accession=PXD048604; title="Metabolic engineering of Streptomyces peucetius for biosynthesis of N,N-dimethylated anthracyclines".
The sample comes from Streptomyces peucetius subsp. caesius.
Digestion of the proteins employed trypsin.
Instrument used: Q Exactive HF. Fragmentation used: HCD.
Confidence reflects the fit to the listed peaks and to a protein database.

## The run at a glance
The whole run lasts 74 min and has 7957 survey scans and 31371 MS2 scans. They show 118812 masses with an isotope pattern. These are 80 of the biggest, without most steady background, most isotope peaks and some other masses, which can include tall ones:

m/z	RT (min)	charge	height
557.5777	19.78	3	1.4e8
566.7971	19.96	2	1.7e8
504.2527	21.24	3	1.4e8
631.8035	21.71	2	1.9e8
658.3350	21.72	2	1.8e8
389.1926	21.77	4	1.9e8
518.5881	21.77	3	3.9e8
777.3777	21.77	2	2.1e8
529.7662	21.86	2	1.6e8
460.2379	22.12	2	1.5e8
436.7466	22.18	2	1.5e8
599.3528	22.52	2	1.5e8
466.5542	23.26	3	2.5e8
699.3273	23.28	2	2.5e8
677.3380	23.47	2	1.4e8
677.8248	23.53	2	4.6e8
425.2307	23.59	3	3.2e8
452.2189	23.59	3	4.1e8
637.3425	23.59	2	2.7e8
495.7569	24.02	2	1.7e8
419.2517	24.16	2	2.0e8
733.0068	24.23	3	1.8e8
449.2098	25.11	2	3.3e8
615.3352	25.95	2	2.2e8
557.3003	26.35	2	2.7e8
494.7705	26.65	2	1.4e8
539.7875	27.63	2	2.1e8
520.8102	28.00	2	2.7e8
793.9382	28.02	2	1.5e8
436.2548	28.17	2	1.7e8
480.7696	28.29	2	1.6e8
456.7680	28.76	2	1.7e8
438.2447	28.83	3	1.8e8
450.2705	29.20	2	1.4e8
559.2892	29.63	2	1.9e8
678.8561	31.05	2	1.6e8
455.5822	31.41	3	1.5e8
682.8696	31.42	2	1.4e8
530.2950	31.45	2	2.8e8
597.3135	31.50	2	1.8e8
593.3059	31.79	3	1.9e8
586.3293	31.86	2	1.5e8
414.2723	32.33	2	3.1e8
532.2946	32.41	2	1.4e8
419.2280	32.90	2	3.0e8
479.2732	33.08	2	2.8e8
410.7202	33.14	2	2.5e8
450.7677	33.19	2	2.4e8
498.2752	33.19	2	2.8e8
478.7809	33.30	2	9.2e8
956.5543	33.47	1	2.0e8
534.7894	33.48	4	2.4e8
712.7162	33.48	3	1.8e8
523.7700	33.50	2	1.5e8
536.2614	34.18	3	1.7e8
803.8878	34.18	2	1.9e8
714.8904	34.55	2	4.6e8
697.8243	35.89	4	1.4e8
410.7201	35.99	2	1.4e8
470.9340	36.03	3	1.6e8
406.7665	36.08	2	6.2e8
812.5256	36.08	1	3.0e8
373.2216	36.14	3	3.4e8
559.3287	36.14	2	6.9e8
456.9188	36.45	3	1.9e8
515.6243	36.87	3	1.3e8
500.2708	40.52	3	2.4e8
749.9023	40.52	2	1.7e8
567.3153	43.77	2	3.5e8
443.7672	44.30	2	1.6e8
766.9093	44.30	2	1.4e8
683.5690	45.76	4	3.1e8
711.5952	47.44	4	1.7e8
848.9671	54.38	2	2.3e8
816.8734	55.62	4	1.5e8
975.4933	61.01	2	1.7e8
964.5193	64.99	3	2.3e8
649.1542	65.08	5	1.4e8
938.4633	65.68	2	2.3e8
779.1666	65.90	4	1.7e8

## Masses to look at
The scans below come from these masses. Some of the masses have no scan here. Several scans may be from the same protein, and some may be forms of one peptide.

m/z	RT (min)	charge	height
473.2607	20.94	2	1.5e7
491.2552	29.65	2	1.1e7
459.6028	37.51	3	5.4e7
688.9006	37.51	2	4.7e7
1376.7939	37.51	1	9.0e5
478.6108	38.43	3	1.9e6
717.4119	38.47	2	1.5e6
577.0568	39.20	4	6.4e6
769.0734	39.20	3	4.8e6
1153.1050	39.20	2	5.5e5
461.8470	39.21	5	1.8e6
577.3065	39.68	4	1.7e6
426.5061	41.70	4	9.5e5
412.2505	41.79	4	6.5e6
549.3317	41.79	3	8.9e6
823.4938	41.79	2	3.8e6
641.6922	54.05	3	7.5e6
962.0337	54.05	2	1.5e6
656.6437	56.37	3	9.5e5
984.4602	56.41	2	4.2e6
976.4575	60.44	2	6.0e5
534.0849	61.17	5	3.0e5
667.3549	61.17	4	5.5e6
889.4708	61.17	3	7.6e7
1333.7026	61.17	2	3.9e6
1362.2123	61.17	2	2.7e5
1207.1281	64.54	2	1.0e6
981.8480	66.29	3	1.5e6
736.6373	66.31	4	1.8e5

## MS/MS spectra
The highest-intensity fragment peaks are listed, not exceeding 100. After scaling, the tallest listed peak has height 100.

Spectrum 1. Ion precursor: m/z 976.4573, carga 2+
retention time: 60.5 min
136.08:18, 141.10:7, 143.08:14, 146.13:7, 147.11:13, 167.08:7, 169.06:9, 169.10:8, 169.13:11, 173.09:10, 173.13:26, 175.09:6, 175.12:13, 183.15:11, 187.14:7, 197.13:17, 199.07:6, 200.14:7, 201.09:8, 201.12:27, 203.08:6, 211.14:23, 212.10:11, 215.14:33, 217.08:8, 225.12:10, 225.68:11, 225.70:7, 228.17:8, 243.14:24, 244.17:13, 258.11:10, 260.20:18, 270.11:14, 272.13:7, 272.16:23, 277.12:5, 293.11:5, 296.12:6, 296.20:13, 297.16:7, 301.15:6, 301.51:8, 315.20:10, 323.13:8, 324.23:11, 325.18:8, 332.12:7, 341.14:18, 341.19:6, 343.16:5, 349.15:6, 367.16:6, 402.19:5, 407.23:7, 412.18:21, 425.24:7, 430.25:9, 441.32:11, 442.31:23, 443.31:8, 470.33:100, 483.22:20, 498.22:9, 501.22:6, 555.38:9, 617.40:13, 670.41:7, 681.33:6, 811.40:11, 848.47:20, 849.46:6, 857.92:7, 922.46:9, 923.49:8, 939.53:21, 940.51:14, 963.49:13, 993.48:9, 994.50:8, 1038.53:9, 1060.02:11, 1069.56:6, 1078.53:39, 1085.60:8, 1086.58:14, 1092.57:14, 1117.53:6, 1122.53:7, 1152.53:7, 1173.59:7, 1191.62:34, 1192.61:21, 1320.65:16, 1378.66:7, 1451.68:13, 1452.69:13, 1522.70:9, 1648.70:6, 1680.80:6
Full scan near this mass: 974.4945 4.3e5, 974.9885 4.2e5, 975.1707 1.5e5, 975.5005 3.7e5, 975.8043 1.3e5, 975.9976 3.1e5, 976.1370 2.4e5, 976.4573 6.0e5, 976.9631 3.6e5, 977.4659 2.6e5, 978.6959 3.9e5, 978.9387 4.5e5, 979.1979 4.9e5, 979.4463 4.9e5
Peptide matches:
* AAEGTAMELDDC(+57.02)AFPLLK: 90%
Peak assignments: y1+ at 147.11, y2+ at 260.20, y4+ at 470.33, y5+ at 617.40, y7+ at 848.47, y8+ at 963.49, y9+ at 1078.53, y10+ at 1191.62, y11+ at 1320.65, y12+ at 1451.68, y13+ at 1522.70, y15+ at 1680.80, b2+ at 143.08, b3+ at 272.13, b6+ at 501.22, y10-H2O+ at 1173.59, b5-H2O+ at 412.18, b6-H2O+ at 483.22, AEG internal at 258.11, PLL internal at 324.23, AME internal at 332.12, y12+ isotope at 1452.69

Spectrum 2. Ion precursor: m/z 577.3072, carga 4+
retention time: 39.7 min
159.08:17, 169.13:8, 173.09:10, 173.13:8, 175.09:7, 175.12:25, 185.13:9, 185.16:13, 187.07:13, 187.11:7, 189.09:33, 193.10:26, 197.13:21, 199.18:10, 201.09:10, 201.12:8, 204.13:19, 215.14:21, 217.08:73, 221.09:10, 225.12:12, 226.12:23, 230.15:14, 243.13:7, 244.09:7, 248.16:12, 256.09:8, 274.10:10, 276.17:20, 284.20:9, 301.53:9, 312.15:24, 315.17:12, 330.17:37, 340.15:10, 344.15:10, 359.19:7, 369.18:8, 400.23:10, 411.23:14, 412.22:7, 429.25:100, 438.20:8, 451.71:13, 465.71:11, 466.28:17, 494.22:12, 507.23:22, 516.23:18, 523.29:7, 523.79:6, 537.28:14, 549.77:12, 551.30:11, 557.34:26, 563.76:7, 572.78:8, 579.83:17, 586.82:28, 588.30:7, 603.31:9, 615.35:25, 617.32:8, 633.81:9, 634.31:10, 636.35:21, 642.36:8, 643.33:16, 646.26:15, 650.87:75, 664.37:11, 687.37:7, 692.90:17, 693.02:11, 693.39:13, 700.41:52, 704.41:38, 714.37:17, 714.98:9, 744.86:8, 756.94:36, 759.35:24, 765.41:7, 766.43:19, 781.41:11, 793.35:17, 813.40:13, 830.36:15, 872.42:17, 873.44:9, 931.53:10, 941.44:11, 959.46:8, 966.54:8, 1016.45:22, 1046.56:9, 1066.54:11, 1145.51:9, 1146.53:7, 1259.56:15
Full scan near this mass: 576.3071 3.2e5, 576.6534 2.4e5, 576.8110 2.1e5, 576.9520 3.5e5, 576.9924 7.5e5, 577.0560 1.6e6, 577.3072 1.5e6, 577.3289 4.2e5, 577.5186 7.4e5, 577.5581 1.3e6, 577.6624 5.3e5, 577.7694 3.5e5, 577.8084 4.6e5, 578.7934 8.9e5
Peptide matches:
* TKGMERGDLLSAN(+0.98)GGIFKPQGK selected as M+1: 90%
Peak assignments: y2+ at 204.13, y4+ at 429.25, y5+ at 557.34, y6+ at 704.41, y9+ at 931.53, y9++ at 466.28, y10+ at 1046.56, y10++ at 523.79, b2+ at 230.15, b8++ at 438.20, b9+++ at 330.17, b10++ at 551.30, b15++ at 744.86, y2-NH3+ at 187.11, y3-NH3+ at 315.17, y4-H2O+ at 411.23, y4-NH3+ at 412.22, AN(+0.98)G internal at 244.09, SAN(+0.98)-H2O internal at 256.09, SAN(+0.98) internal at 274.10

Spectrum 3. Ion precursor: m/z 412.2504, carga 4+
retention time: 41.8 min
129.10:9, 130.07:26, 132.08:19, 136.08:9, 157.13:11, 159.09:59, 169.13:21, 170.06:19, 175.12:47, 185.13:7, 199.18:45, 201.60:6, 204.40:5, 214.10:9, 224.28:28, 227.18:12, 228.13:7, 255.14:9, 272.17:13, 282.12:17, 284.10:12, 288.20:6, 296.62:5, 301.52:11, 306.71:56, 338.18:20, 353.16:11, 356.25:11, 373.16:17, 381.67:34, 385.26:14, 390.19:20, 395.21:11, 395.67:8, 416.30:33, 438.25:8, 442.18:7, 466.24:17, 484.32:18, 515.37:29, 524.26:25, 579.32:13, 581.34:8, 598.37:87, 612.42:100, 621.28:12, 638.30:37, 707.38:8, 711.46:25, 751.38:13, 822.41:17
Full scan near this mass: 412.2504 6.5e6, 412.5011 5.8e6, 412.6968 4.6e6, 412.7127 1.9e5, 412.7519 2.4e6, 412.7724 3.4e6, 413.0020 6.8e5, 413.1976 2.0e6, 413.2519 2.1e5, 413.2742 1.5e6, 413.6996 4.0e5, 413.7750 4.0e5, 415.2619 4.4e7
Peptide matches:
* IASGHLLGADVPVKLR: 99%
Peak assignments: y1+ at 175.12, y2+ at 288.20, y3+ at 416.30, y4+ at 515.37, y5+ at 612.42, y5++ at 306.71, y6++ at 356.25, b2+ at 185.13, b5+ at 466.24, b6+ at 579.32, a2+ at 157.13, a5+ at 438.25, SGH internal at 282.12, ASGH internal at 353.16, SGHL internal at 395.21
Another precursor seems to contribute: ILNVLPR, 2+, precursor 412.77. Ions: b2+ at 227.18, y2+ at 272.17, y3+ at 385.26, y4+ at 484.32, y5+ at 598.37, y6+ at 711.46

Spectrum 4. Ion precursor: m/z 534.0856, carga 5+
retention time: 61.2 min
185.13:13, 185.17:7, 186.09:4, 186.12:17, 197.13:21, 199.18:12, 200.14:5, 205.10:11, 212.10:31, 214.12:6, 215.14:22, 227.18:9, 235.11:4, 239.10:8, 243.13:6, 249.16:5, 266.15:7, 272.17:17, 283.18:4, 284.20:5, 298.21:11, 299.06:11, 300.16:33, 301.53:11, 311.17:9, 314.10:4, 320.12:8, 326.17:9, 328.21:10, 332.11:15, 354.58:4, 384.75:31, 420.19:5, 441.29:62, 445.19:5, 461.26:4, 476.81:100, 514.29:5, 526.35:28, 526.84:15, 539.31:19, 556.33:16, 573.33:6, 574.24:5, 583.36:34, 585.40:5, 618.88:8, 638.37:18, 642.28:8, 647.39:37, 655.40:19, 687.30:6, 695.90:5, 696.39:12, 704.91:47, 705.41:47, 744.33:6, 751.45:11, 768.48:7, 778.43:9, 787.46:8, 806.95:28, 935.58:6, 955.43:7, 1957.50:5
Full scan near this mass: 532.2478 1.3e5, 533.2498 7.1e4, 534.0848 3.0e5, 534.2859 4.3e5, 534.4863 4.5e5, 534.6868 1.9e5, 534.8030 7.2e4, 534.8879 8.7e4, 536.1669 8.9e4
Peptide matches:
* GIEITDDPNVGFDGANVALLVGARPR: 99%
Peak assignments: y2+ at 272.17, y5+ at 556.33, y6+ at 655.40, y6++ at 328.21, y7+ at 768.48, y7++ at 384.75, y8++ at 441.29, y9++ at 476.81, y10++ at 526.35, y11++ at 583.36, y12++ at 618.88, y13++ at 647.39, y14++ at 704.91, y15++ at 778.43, y16++ at 806.95, b3+ at 300.16, b5+ at 514.29, b7+ at 744.33, b9+ at 955.43, y5-NH3+ at 539.31, y6-NH3+ at 638.37, y7-NH3+ at 751.45, y9-NH3+ at 935.58, y14-H2O++ at 695.90, y14-NH3++ at 696.39, AL internal at 185.13, AN internal at 186.09, NV-CO internal at 186.12, IT-H2O internal at 197.13, LL-CO internal at 199.18, GF internal at 205.10, PN internal at 212.10, NV internal at 214.12, IT internal at 215.14, LL internal at 227.18, IE internal at 243.13, VAL internal at 284.20, ALL internal at 298.21, PNV internal at 311.17, GFD internal at 320.12, TDD internal at 332.11, ITDD internal at 445.19, y14++ isotope at 705.41

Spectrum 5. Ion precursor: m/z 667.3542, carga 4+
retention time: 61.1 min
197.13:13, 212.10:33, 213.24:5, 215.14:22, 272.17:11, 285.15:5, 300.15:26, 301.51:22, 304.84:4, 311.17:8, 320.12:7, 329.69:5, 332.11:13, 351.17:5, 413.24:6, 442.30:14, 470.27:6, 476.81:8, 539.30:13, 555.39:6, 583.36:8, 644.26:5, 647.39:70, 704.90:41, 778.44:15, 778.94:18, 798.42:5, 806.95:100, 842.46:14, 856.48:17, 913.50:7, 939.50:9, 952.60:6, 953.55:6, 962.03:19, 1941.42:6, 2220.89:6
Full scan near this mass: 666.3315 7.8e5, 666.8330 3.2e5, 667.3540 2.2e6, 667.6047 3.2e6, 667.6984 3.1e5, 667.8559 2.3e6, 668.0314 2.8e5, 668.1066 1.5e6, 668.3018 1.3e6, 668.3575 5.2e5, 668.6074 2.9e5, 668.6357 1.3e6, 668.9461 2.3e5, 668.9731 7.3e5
The same neutral mass as scan 4, in a different charge state and at about the same time. Recurring here: that scan's b3+, y2+, y9++, y11++, y13++, y14++, y15++ and y16++.
Peptide matches:
* GIEITDDPNVGFDGANVALLVGARPR: 90%
Peak assignments: y2+ at 272.17, y9+ at 952.60, y9++ at 476.81, y11++ at 583.36, y13++ at 647.39, y14++ at 704.90, y14+++ at 470.27, y15++ at 778.44, y16++ at 806.95, y17++ at 856.48, y18++ at 913.50, y19++ at 962.03, b3+ at 300.15, b4+ at 413.24, y5-NH3+ at 539.30, IT-H2O internal at 197.13, PN internal at 212.10, IT internal at 215.14, ANV internal at 285.15, PNV internal at 311.17, GFD internal at 320.12, TDD internal at 332.11, y15++ isotope at 778.94

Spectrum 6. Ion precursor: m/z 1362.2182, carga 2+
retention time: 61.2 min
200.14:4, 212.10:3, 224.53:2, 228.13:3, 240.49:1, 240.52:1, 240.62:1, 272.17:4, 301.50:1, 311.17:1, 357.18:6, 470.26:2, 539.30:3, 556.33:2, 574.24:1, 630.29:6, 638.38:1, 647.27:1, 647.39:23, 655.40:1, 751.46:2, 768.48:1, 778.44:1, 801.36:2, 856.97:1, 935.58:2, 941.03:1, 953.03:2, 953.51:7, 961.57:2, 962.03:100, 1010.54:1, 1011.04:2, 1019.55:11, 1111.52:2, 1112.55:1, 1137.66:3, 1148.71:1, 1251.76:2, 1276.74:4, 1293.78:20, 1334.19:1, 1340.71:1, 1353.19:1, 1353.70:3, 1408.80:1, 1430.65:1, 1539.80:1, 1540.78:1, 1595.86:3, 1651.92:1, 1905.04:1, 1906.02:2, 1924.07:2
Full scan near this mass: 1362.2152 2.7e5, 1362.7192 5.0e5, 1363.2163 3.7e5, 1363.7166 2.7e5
Relative to scan 4, this peptide measures about 57.03 Da heavier. Shared peaks include that scan's y2+, y5+, y6+, y7+, y13++ and y15++. Moved by the same mass: that scan's b3+ to 357.18, b7+ to 801.36.
Peptide matches:
* (+57.02)-GIEITDDPNVGFDGANVALLVGARPR: 70%
Peak assignments: y2+ at 272.17, y5+ at 556.33, y6+ at 655.40, y7+ at 768.48, y13+ at 1293.78, y13++ at 647.39, y14+ at 1408.80, y15++ at 778.44, y19++ at 962.03, y20++ at 1019.55, b2+ at 228.13, b3+ at 357.18, b4+ at 470.26, b7+ at 801.36, b10+ at 1111.52, b13+ at 1430.65, y5-NH3+ at 539.30, y6-NH3+ at 638.38, y7-NH3+ at 751.46, y9-NH3+ at 935.58, y13-NH3+ at 1276.74, y16-NH3+ at 1595.86, y19-H2O+ at 1905.04, y19-NH3+ at 1906.02, y19-H2O++ at 953.03, y19-NH3++ at 953.51, y20-H2O++ at 1010.54, y20-NH3++ at 1011.04, a2+ at 200.14, prec-H2O++ at 1353.19, prec-NH3++ at 1353.70, PN internal at 212.10, PNV internal at 311.17, PNVGFD internal at 630.29

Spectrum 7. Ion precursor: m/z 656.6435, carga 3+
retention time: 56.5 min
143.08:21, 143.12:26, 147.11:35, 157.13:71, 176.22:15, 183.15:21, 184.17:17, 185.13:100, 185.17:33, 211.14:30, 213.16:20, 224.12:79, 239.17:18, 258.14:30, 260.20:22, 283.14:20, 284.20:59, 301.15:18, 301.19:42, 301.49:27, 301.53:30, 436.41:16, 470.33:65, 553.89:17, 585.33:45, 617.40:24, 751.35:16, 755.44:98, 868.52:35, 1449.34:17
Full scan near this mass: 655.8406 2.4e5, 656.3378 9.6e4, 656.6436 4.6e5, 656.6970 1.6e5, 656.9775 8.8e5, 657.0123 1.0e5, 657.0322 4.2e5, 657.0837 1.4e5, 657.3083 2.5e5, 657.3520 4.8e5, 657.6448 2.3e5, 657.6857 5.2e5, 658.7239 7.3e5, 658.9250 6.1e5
Compared with scan 1, this peptide measures about 16.01 Da heavier. Shared peaks include scan 1's b2+, y1+, y2+, y4+ and y5+.
Peptide matches:
* AAEGTAM(+15.99)ELDDC(+57.02)AFPLLK: 90%
Peak assignments: y1+ at 147.11, y2+ at 260.20, y4+ at 470.33, y5+ at 617.40, b2+ at 143.08
Another precursor seems to contribute: NSVAVVTDGSAVLGLGNIGPK, 3+, precursor 656.70. Ions: b3+ at 301.15, y3+ at 301.19, y6+ at 585.33, y8+ at 755.44, y9+ at 868.52

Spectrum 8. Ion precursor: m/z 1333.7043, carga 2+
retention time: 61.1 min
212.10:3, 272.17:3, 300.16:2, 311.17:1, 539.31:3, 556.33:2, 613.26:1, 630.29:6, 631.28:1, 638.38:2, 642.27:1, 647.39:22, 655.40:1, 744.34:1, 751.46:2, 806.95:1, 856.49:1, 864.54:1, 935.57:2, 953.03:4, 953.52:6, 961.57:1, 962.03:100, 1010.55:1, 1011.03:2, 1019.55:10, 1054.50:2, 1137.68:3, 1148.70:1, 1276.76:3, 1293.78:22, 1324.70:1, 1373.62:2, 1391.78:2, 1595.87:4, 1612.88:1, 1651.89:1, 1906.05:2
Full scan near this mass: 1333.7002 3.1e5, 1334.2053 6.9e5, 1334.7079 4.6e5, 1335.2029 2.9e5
Same neutral mass as scan 4, in a different charge state and at about the same time. Recurring here: that scan's b3+, b7+, y2+, y5+, y6+, y13++ and y16++.
Peptide matches:
* GIEITDDPNVGFDGANVALLVGARPR: 90%
Peak assignments: y2+ at 272.17, y5+ at 556.33, y6+ at 655.40, y13+ at 1293.78, y13++ at 647.39, y16+ at 1612.88, y16++ at 806.95, y17++ at 856.49, y19++ at 962.03, y20++ at 1019.55, b3+ at 300.16, b7+ at 744.34, b10+ at 1054.50, b13+ at 1373.62, y5-NH3+ at 539.31, y6-NH3+ at 638.38, y7-NH3+ at 751.46, y8-NH3+ at 864.54, y13-NH3+ at 1276.76, y14-NH3+ at 1391.78, y16-NH3+ at 1595.87, y19-H2O++ at 953.03, y19-NH3++ at 953.52, y20-H2O++ at 1010.55, y20-NH3++ at 1011.03, prec-H2O++ at 1324.70, PN internal at 212.10, PNV internal at 311.17, PNVGFD internal at 630.29

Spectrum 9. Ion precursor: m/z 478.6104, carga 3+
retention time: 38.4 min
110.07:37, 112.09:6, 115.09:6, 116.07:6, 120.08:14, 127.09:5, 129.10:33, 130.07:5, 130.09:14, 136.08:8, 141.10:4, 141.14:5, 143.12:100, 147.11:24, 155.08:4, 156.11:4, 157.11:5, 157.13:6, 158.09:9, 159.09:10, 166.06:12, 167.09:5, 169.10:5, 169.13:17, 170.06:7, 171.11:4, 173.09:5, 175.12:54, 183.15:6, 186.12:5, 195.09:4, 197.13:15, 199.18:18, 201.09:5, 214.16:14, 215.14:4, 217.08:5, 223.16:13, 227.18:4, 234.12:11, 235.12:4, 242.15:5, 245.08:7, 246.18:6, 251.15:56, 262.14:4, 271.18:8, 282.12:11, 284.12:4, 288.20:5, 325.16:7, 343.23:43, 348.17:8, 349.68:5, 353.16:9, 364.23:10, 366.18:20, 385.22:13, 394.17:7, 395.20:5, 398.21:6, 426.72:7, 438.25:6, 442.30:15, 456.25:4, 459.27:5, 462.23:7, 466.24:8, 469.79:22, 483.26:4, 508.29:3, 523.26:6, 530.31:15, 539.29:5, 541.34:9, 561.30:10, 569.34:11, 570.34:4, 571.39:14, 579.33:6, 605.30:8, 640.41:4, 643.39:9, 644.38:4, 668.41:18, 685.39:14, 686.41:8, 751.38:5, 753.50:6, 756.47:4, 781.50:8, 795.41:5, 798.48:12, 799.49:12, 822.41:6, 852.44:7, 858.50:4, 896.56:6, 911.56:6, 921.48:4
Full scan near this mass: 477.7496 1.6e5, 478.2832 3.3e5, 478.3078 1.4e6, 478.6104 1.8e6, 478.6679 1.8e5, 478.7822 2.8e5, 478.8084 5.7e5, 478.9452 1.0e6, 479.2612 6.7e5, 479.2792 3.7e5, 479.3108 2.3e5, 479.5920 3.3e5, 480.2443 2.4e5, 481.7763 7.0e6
Peptide matches:
* (+57.02)-IASGHLLGADVPVK: 85%
Peak assignments: y1+ at 147.11, y2+ at 246.18, y3+ at 343.23, y4+ at 442.30, y7+ at 685.39, y8+ at 798.48, y9+ at 911.56, b1+ at 171.11, b2+ at 242.15, b5+ at 523.26, b5++ at 262.14, y1-H2O+ at 129.10, y1-NH3+ at 130.09, a1+ at 143.12, a2+ at 214.16, SGH internal at 282.12, ASGH internal at 353.16, HLL internal at 364.23, SGHL internal at 395.20, imm H at 110.07

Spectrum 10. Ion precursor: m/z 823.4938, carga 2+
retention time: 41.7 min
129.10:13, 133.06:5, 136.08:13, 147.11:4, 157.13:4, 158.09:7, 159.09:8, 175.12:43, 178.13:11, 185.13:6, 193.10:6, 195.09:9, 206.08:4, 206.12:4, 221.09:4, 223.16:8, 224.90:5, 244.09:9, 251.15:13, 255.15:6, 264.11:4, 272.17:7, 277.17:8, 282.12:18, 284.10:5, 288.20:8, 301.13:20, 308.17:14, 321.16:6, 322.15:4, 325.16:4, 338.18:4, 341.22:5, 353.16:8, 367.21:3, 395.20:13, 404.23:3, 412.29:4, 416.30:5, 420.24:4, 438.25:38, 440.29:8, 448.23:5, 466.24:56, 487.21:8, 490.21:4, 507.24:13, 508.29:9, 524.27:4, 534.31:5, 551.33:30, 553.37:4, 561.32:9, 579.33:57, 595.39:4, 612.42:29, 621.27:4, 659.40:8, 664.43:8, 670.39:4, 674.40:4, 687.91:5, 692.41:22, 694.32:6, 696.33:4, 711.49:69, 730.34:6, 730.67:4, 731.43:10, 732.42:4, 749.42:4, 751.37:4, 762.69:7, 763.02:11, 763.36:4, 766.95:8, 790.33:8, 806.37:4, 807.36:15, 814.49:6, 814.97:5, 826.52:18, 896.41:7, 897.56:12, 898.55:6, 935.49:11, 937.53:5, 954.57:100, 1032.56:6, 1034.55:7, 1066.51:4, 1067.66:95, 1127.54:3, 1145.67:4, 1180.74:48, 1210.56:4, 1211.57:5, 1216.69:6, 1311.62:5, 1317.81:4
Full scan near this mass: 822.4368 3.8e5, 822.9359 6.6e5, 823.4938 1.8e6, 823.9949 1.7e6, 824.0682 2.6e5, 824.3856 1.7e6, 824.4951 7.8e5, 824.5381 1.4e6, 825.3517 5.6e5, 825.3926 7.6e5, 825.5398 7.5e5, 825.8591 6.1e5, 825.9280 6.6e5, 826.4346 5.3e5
Same neutral mass as scan 3, in a different charge state and at about the same time. Recurring here: that scan's b2+, b5+, b6+, y1+, y2+, y3+ and y5+.
Peptide matches:
* IASGHLLGADVPVKLR: 99%
Peak assignments: y1+ at 175.12, y2+ at 288.20, y3+ at 416.30, y5+ at 612.42, y6+ at 711.49, y7+ at 826.52, y8+ at 897.56, y9+ at 954.57, y10+ at 1067.66, y11+ at 1180.74, y12+ at 1317.81, y12++ at 659.40, y13++ at 687.91, y14++ at 731.43, y15++ at 766.95, b2+ at 185.13, b5+ at 466.24, b6+ at 579.33, b7+ at 692.41, b8+ at 749.42, b10+ at 935.49, y1-NH3+ at 158.09, y5-NH3+ at 595.39, b5-H2O+ at 448.23, b6-H2O+ at 561.32, b7-H2O+ at 674.40, a2+ at 157.13, a5+ at 438.25, a6+ at 551.33, prec-H2O++ at 814.49, prec-NH3++ at 814.97, GH internal at 195.09, HL-CO internal at 223.16, GAD internal at 244.09, HL internal at 251.15, SGH-H2O internal at 264.11, SGH internal at 282.12, GHL internal at 308.17, ASGH internal at 353.16, SGHL internal at 395.20
Another precursor seems to contribute: GYLTGSGLAEYEQTR, 2+, precursor 822.90. Ions: b2+ at 221.09, y3+ at 404.23, y5+ at 696.33, y7+ at 896.41, y9+ at 1066.51, y12+ at 1311.62

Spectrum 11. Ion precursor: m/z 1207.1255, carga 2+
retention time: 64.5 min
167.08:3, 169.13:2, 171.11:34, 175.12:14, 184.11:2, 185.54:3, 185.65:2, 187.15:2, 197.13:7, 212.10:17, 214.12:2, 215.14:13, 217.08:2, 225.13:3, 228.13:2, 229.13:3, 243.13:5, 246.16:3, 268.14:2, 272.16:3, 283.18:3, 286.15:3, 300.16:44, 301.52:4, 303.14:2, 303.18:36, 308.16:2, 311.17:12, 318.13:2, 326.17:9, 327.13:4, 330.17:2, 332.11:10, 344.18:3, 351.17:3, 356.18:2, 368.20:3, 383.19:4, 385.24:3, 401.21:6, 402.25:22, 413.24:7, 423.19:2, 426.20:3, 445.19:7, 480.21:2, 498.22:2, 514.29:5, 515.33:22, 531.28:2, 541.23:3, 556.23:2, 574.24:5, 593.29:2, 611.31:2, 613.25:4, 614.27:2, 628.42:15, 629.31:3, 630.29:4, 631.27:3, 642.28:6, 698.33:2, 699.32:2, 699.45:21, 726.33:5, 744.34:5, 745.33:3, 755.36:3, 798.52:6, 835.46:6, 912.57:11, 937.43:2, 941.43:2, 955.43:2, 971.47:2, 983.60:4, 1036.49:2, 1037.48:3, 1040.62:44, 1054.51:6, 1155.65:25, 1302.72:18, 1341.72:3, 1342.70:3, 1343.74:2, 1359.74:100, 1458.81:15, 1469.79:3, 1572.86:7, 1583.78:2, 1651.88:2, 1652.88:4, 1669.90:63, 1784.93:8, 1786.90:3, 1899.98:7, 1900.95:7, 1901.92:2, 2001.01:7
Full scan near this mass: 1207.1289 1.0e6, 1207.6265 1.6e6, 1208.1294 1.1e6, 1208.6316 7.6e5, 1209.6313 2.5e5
Relative to scan 5, this peptide measures about 253.15 Da lighter. The peaks in common include scan 5's b3+ and b4+. Shifted by that mass, divided by the ion's charge: scan 5's y9+ to 699.45 (y7+ here), y19++ to 835.46 (y17++ here).
Peptide matches:
* GIEITDDPNVGFDGANVALLVGAR: 99%
Peak assignments: y1+ at 175.12, y2+ at 246.16, y3+ at 303.18, y4+ at 402.25, y5+ at 515.33, y6+ at 628.42, y7+ at 699.45, y8+ at 798.52, y9+ at 912.57, y10+ at 983.60, y11+ at 1040.62, y12+ at 1155.65, y13+ at 1302.72, y14+ at 1359.74, y15+ at 1458.81, y16+ at 1572.86, y17+ at 1669.90, y17++ at 835.46, y18+ at 1784.93, y19+ at 1899.98, y20+ at 2001.01, b2+ at 171.11, b3+ at 300.16, b4+ at 413.24, b5+ at 514.29, b6+ at 629.31, b7+ at 744.34, b9+ at 955.43, b10+ at 1054.51, y2-NH3+ at 229.13, y3-NH3+ at 286.15, y14-H2O+ at 1341.72, y14-NH3+ at 1342.70, y17-H2O+ at 1651.88, y17-NH3+ at 1652.88, b6-H2O+ at 611.31, b7-H2O+ at 726.33, b9-H2O+ at 937.43, b10-H2O+ at 1036.49, b10-NH3+ at 1037.48, a3+ at 272.16, PN-CO internal at 184.11, IT-CO internal at 187.15, IT-H2O internal at 197.13, PN internal at 212.10, NV internal at 214.12, IT internal at 215.14, TD internal at 217.08, IE-H2O internal at 225.13, VGA internal at 228.13, IE internal at 243.13, PNV internal at 311.17, EIT-H2O internal at 326.17, DPN internal at 327.13, ITD internal at 330.17, TDD internal at 332.11, EIT internal at 344.18, PNVG internal at 368.20, DPNV internal at 426.20, ITDD internal at 445.19, PNVGFD internal at 630.29

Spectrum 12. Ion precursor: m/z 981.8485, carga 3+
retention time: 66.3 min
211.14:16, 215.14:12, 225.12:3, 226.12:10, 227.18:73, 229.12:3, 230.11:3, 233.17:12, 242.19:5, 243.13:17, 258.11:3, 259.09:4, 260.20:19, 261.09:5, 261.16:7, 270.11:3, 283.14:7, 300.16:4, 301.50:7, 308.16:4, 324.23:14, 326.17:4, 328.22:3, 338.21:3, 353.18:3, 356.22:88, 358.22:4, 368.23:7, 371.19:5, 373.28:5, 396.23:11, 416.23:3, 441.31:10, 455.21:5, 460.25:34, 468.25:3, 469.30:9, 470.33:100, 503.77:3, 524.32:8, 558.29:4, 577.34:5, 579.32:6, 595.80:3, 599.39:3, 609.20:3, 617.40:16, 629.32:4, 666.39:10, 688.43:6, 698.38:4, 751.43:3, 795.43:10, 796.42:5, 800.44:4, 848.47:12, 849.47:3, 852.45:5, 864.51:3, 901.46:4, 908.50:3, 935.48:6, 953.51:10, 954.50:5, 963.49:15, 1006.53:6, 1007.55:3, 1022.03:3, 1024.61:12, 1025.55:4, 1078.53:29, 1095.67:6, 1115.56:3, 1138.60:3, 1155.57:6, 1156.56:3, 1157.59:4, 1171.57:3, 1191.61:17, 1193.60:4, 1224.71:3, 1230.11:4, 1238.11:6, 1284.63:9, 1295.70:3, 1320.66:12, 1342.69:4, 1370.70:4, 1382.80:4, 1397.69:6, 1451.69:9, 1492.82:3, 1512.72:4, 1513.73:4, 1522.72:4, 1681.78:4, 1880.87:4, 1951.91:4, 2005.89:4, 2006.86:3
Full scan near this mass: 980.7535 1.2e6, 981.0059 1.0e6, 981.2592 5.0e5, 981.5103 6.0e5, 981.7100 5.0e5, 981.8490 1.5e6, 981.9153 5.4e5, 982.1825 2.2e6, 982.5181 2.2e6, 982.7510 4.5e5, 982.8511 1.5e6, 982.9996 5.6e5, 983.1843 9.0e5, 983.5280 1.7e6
Compared with scan 1, this peptide measures about 991.62 Da heavier. Shared peaks include that scan's y5+, y7+, y8+, y9+, y10+, y11+, y12+ and y13+. Moved by the same mass: scan 1's b6+ to 1492.82 (b15+ here).
Peptide matches:
* LLEIPQGLKAAEGTAMELDDC(+57.02)AFPLLK: 99%
Peak assignments: y2+ at 260.20, y3+ at 373.28, y4+ at 470.33, y5+ at 617.40, y6+ at 688.43, y7+ at 848.47, y8+ at 963.49, y9+ at 1078.53, y10+ at 1191.61, y11+ at 1320.66, y12+ at 1451.69, y13+ at 1522.72, y17+ at 1880.87, y18+ at 1951.91, y23++ at 1238.11, b2+ at 227.18, b3+ at 356.22, b4+ at 469.30, b7+ at 751.43, b8+ at 864.51, b15+ at 1492.82, b25++ at 1342.69, y2-H2O+ at 242.19, y7-NH3++ at 416.23, b3-H2O+ at 338.21, b22-NH3++ at 1155.57, a3+ at 328.22, a4+ at 441.31, IP internal at 211.14, LE-CO internal at 215.14, LE-H2O internal at 225.12, PQ internal at 226.12, LD internal at 229.12, GTA internal at 230.11, LE internal at 243.13, AEG internal at 258.11, ME internal at 261.09, PQG internal at 283.14, PLL internal at 324.23, FPL internal at 358.22, IPQG internal at 396.23, PQGLK internal at 524.32

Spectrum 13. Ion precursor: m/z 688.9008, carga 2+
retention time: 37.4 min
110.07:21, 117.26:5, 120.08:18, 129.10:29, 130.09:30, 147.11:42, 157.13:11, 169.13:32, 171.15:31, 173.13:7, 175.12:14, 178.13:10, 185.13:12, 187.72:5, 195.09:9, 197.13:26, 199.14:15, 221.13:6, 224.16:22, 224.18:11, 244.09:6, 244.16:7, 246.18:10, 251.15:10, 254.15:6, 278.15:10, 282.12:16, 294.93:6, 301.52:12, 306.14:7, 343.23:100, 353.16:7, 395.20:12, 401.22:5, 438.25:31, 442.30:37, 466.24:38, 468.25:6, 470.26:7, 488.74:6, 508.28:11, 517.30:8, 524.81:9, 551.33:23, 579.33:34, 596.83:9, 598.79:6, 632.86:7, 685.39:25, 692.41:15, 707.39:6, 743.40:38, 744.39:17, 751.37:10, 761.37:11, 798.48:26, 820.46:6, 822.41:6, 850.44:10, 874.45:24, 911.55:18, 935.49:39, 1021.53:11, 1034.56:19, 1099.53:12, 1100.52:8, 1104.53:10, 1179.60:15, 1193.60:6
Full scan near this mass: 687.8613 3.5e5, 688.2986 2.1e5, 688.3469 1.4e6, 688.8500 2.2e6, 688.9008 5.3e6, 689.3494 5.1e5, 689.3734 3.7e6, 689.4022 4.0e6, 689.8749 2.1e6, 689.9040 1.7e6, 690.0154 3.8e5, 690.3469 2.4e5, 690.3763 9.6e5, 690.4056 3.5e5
Against scan 9, this peptide measures about 57.02 Da lighter. Shared peaks include scan 9's y1+, y2+, y3+, y4+, y7+, y8+ and y9+. Shifted by that mass: scan 9's b2+ to 185.13, b5+ to 466.24.
Peptide matches:
* IASGHLLGADVPVK: 99%
Peak assignments: y1+ at 147.11, y2+ at 246.18, y3+ at 343.23, y4+ at 442.30, y7+ at 685.39, y8+ at 798.48, y9+ at 911.55, y10++ at 524.81, y12++ at 596.83, b2+ at 185.13, b5+ at 466.24, b6+ at 579.33, b7+ at 692.41, b9+ at 820.46, b10+ at 935.49, b10++ at 468.25, b11+ at 1034.56, y1-H2O+ at 129.10, y1-NH3+ at 130.09, b3-H2O+ at 254.15, a2+ at 157.13, a3+ at 244.16, a5+ at 438.25, a6+ at 551.33, VP-CO internal at 169.13, GH internal at 195.09, VP internal at 197.13, HL internal at 251.15, SGH internal at 282.12, ASGH internal at 353.16, SGHL internal at 395.20, imm H at 110.07

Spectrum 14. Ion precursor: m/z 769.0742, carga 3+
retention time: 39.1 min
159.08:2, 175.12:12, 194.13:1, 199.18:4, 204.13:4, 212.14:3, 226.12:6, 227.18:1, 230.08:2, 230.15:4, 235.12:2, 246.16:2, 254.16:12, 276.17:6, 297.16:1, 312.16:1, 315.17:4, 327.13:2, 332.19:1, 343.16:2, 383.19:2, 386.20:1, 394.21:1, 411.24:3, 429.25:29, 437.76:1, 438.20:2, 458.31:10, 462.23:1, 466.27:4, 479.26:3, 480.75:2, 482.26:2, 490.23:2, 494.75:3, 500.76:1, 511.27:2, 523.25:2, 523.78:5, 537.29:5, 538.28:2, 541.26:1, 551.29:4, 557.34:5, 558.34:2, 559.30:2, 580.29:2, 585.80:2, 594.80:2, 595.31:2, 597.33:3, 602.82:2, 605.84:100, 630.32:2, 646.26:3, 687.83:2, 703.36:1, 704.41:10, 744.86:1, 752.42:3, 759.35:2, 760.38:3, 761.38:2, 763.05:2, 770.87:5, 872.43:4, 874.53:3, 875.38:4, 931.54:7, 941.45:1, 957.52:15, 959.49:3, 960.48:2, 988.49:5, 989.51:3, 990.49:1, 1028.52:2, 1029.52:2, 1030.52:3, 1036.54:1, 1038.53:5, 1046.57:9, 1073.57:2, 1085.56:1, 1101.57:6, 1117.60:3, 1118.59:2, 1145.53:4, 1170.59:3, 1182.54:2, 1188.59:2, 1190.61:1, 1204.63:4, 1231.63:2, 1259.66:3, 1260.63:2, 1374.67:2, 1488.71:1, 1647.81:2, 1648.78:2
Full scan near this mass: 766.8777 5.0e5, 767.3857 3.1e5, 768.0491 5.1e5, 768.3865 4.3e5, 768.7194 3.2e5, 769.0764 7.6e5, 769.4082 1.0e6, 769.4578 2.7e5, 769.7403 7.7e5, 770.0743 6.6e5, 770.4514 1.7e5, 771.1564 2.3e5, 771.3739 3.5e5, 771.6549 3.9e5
Peptide matches:
* TKGMERGDLLSAN(+0.98)GGIFKPQGK: 99%
Peak assignments: y2+ at 204.13, y3+ at 332.19, y4+ at 429.25, y5+ at 557.34, y6+ at 704.41, y8+ at 874.53, y8++ at 437.76, y9+ at 931.54, y9++ at 466.27, y10+ at 1046.57, y10++ at 523.78, y11+ at 1117.60, y11++ at 559.30, y12+ at 1204.63, y12++ at 602.82, y20++ at 1038.53, b2+ at 230.15, b6+ at 703.36, b7+ at 760.38, b8++ at 438.20, b9+ at 988.49, b9++ at 494.75, b10+ at 1101.57, b10++ at 551.29, b11+ at 1188.59, b11++ at 594.80, b12+ at 1259.66, b12++ at 630.32, b13+ at 1374.67, b13++ at 687.83, b15+ at 1488.71, b15++ at 744.86, y3-NH3+ at 315.17, y4-H2O+ at 411.24, y10-NH3+ at 1029.52, b2-H2O+ at 212.14, b11-H2O+ at 1170.59, b11-H2O++ at 585.80, a10+ at 1073.57, N(+0.98)GG internal at 230.08, N(+0.98)GGI internal at 343.16

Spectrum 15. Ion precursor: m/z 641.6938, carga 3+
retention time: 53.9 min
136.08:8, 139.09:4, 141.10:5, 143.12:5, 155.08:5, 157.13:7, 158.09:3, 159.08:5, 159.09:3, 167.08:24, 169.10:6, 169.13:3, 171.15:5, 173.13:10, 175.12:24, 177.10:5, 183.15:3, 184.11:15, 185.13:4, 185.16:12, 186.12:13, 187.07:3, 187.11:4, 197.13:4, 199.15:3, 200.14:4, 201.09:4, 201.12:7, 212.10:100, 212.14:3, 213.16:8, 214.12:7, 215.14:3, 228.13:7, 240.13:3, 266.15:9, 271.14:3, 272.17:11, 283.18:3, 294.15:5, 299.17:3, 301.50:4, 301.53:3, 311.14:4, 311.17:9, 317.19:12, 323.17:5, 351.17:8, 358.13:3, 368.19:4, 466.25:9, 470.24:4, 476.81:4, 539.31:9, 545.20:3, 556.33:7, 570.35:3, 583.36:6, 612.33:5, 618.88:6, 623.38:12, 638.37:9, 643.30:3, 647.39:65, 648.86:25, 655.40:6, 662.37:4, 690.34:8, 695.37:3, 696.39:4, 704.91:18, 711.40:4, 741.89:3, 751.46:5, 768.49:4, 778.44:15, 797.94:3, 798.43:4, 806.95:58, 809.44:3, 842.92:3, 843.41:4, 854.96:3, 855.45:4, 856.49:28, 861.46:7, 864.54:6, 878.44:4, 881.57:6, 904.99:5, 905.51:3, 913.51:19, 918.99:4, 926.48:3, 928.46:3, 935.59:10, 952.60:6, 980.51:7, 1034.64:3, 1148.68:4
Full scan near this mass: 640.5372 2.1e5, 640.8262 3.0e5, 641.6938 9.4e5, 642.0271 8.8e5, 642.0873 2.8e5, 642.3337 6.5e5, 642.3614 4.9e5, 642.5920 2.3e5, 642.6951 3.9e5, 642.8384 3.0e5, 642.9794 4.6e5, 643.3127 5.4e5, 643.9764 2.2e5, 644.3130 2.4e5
Compared with scan 5, the neutral mass is about 743.33 Da lighter. The peaks in common include scan 5's y9++, y11++, y13++, y14++, y15++, y16++, y17++ and y18++.
Peptide matches:
* PNVGFDGANVALLVGARPR: 99%
Peak assignments: y1+ at 175.12, y2+ at 272.17, y5+ at 556.33, y6+ at 655.40, y7+ at 768.49, y8+ at 881.57, y9+ at 952.60, y9++ at 476.81, y11++ at 583.36, y12++ at 618.88, y13++ at 647.39, y14++ at 704.91, y15++ at 778.44, y16++ at 806.95, y17++ at 856.49, y18++ at 913.51, b2+ at 212.10, b3+ at 311.17, b4+ at 368.19, y1-NH3+ at 158.09, y5-NH3+ at 539.31, y6-NH3+ at 638.37, y7-NH3+ at 751.46, y8-NH3+ at 864.54, y9-NH3+ at 935.59, y10-NH3+ at 1034.64, y11-NH3+ at 1148.68, y14-NH3++ at 696.39, y16-H2O++ at 797.94, y16-NH3++ at 798.43, y18-NH3++ at 904.99, b3-NH3+ at 294.15, b4-NH3+ at 351.17, a2+ at 184.11, a3+ at 283.18, AL-CO internal at 157.13, AL internal at 185.13, LV-CO internal at 185.16, NV-CO internal at 186.12, LV internal at 213.16, NV internal at 214.12, VGA internal at 228.13, NVG internal at 271.14

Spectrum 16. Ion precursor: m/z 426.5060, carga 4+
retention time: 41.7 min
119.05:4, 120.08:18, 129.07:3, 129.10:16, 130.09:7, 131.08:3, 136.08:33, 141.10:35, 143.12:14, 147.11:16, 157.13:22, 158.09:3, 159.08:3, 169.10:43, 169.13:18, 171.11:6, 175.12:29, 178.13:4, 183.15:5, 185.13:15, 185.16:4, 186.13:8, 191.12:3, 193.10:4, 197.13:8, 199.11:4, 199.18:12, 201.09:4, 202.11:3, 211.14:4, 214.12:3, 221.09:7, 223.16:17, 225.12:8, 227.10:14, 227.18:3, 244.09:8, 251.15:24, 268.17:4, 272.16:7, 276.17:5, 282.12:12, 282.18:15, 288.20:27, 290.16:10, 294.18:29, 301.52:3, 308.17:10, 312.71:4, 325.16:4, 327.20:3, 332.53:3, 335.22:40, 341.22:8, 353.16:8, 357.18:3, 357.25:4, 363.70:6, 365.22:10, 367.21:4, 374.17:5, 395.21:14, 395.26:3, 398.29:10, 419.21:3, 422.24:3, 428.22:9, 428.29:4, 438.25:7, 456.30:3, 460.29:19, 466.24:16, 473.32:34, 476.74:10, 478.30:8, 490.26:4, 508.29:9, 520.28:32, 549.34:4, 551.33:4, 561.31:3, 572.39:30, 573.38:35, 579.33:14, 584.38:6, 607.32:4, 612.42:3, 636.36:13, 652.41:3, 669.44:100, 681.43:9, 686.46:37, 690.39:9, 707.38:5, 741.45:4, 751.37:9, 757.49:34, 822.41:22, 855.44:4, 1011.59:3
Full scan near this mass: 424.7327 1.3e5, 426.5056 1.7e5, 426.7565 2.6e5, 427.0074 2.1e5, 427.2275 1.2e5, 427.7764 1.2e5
Compared with scan 10, this peptide measures about 57.02 Da heavier. The peaks in common include scan 10's b2+, b5+, b6+, y1+ and y2+. Shifted by that mass: scan 10's y3+ to 473.32, y5+ to 669.44, y9+ to 1011.59.
Peptide matches:
* IASGHLLGADVPVK(+57.02)LR: 90%
Peak assignments: y1+ at 175.12, y2+ at 288.20, y3+ at 473.32, y4+ at 572.39, y5+ at 669.44, y5++ at 335.22, y9+ at 1011.59, b2+ at 185.13, b3+ at 272.16, b5+ at 466.24, b6+ at 579.33, y1-NH3+ at 158.09, y3-NH3+ at 456.30, y5-NH3+ at 652.41, a2+ at 157.13, a5+ at 438.25, a6+ at 551.33, GAD internal at 244.09, SGH internal at 282.12, GHL internal at 308.17, ASGH internal at 353.16, LGAD internal at 357.18, SGHL internal at 395.21

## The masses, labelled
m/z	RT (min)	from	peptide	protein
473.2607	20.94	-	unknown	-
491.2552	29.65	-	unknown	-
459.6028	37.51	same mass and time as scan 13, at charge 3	IASGHLLGADVPVK	mdh
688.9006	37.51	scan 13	IASGHLLGADVPVK	mdh
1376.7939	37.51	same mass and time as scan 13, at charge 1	IASGHLLGADVPVK	mdh
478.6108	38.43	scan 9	(+57.02)-IASGHLLGADVPVK	mdh
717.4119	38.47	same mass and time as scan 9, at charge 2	(+57.02)-IASGHLLGADVPVK	mdh
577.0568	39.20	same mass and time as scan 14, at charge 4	TKGMERGDLLSAN(+0.98)GGIFKPQGK	mdh
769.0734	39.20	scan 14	TKGMERGDLLSAN(+0.98)GGIFKPQGK	mdh
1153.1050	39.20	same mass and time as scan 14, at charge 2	TKGMERGDLLSAN(+0.98)GGIFKPQGK	mdh
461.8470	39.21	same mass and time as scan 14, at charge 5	TKGMERGDLLSAN(+0.98)GGIFKPQGK	mdh
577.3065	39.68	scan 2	TKGMERGDLLSAN(+0.98)GGIFKPQGK selected as M+1	mdh
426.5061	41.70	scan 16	IASGHLLGADVPVK(+57.02)LR	mdh
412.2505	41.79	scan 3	IASGHLLGADVPVKLR	mdh
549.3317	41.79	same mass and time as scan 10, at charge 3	IASGHLLGADVPVKLR	mdh
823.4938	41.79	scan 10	IASGHLLGADVPVKLR	mdh
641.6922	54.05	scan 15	PNVGFDGANVALLVGARPR	mdh
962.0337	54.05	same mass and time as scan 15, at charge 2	PNVGFDGANVALLVGARPR	mdh
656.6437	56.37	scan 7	AAEGTAM(+15.99)ELDDC(+57.02)AFPLLK	mdh
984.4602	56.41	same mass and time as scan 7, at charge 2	AAEGTAM(+15.99)ELDDC(+57.02)AFPLLK	mdh
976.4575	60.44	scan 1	AAEGTAMELDDC(+57.02)AFPLLK	mdh
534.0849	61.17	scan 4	GIEITDDPNVGFDGANVALLVGARPR	mdh
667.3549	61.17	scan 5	GIEITDDPNVGFDGANVALLVGARPR	mdh
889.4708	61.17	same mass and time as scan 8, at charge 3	GIEITDDPNVGFDGANVALLVGARPR	mdh
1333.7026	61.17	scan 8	GIEITDDPNVGFDGANVALLVGARPR	mdh
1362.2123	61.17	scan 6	(+57.02)-GIEITDDPNVGFDGANVALLVGARPR (uncertain)	mdh, if the peptide is right
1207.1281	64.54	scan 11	GIEITDDPNVGFDGANVALLVGAR	mdh
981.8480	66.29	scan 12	LLEIPQGLKAAEGTAMELDDC(+57.02)AFPLLK	mdh
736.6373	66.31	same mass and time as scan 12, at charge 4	LLEIPQGLKAAEGTAMELDDC(+57.02)AFPLLK	mdh

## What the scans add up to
- Scans 1, 2, 3, 4, 5, 7, 8, 9, 10, 11, 12, 13, 14, 15 and 16: 8 peptides of Malate dehydrogenase (mdh, A0ABY6IAB7). These scans cover residues 25-115 of its 329 residues. Scan 6 may belong here too.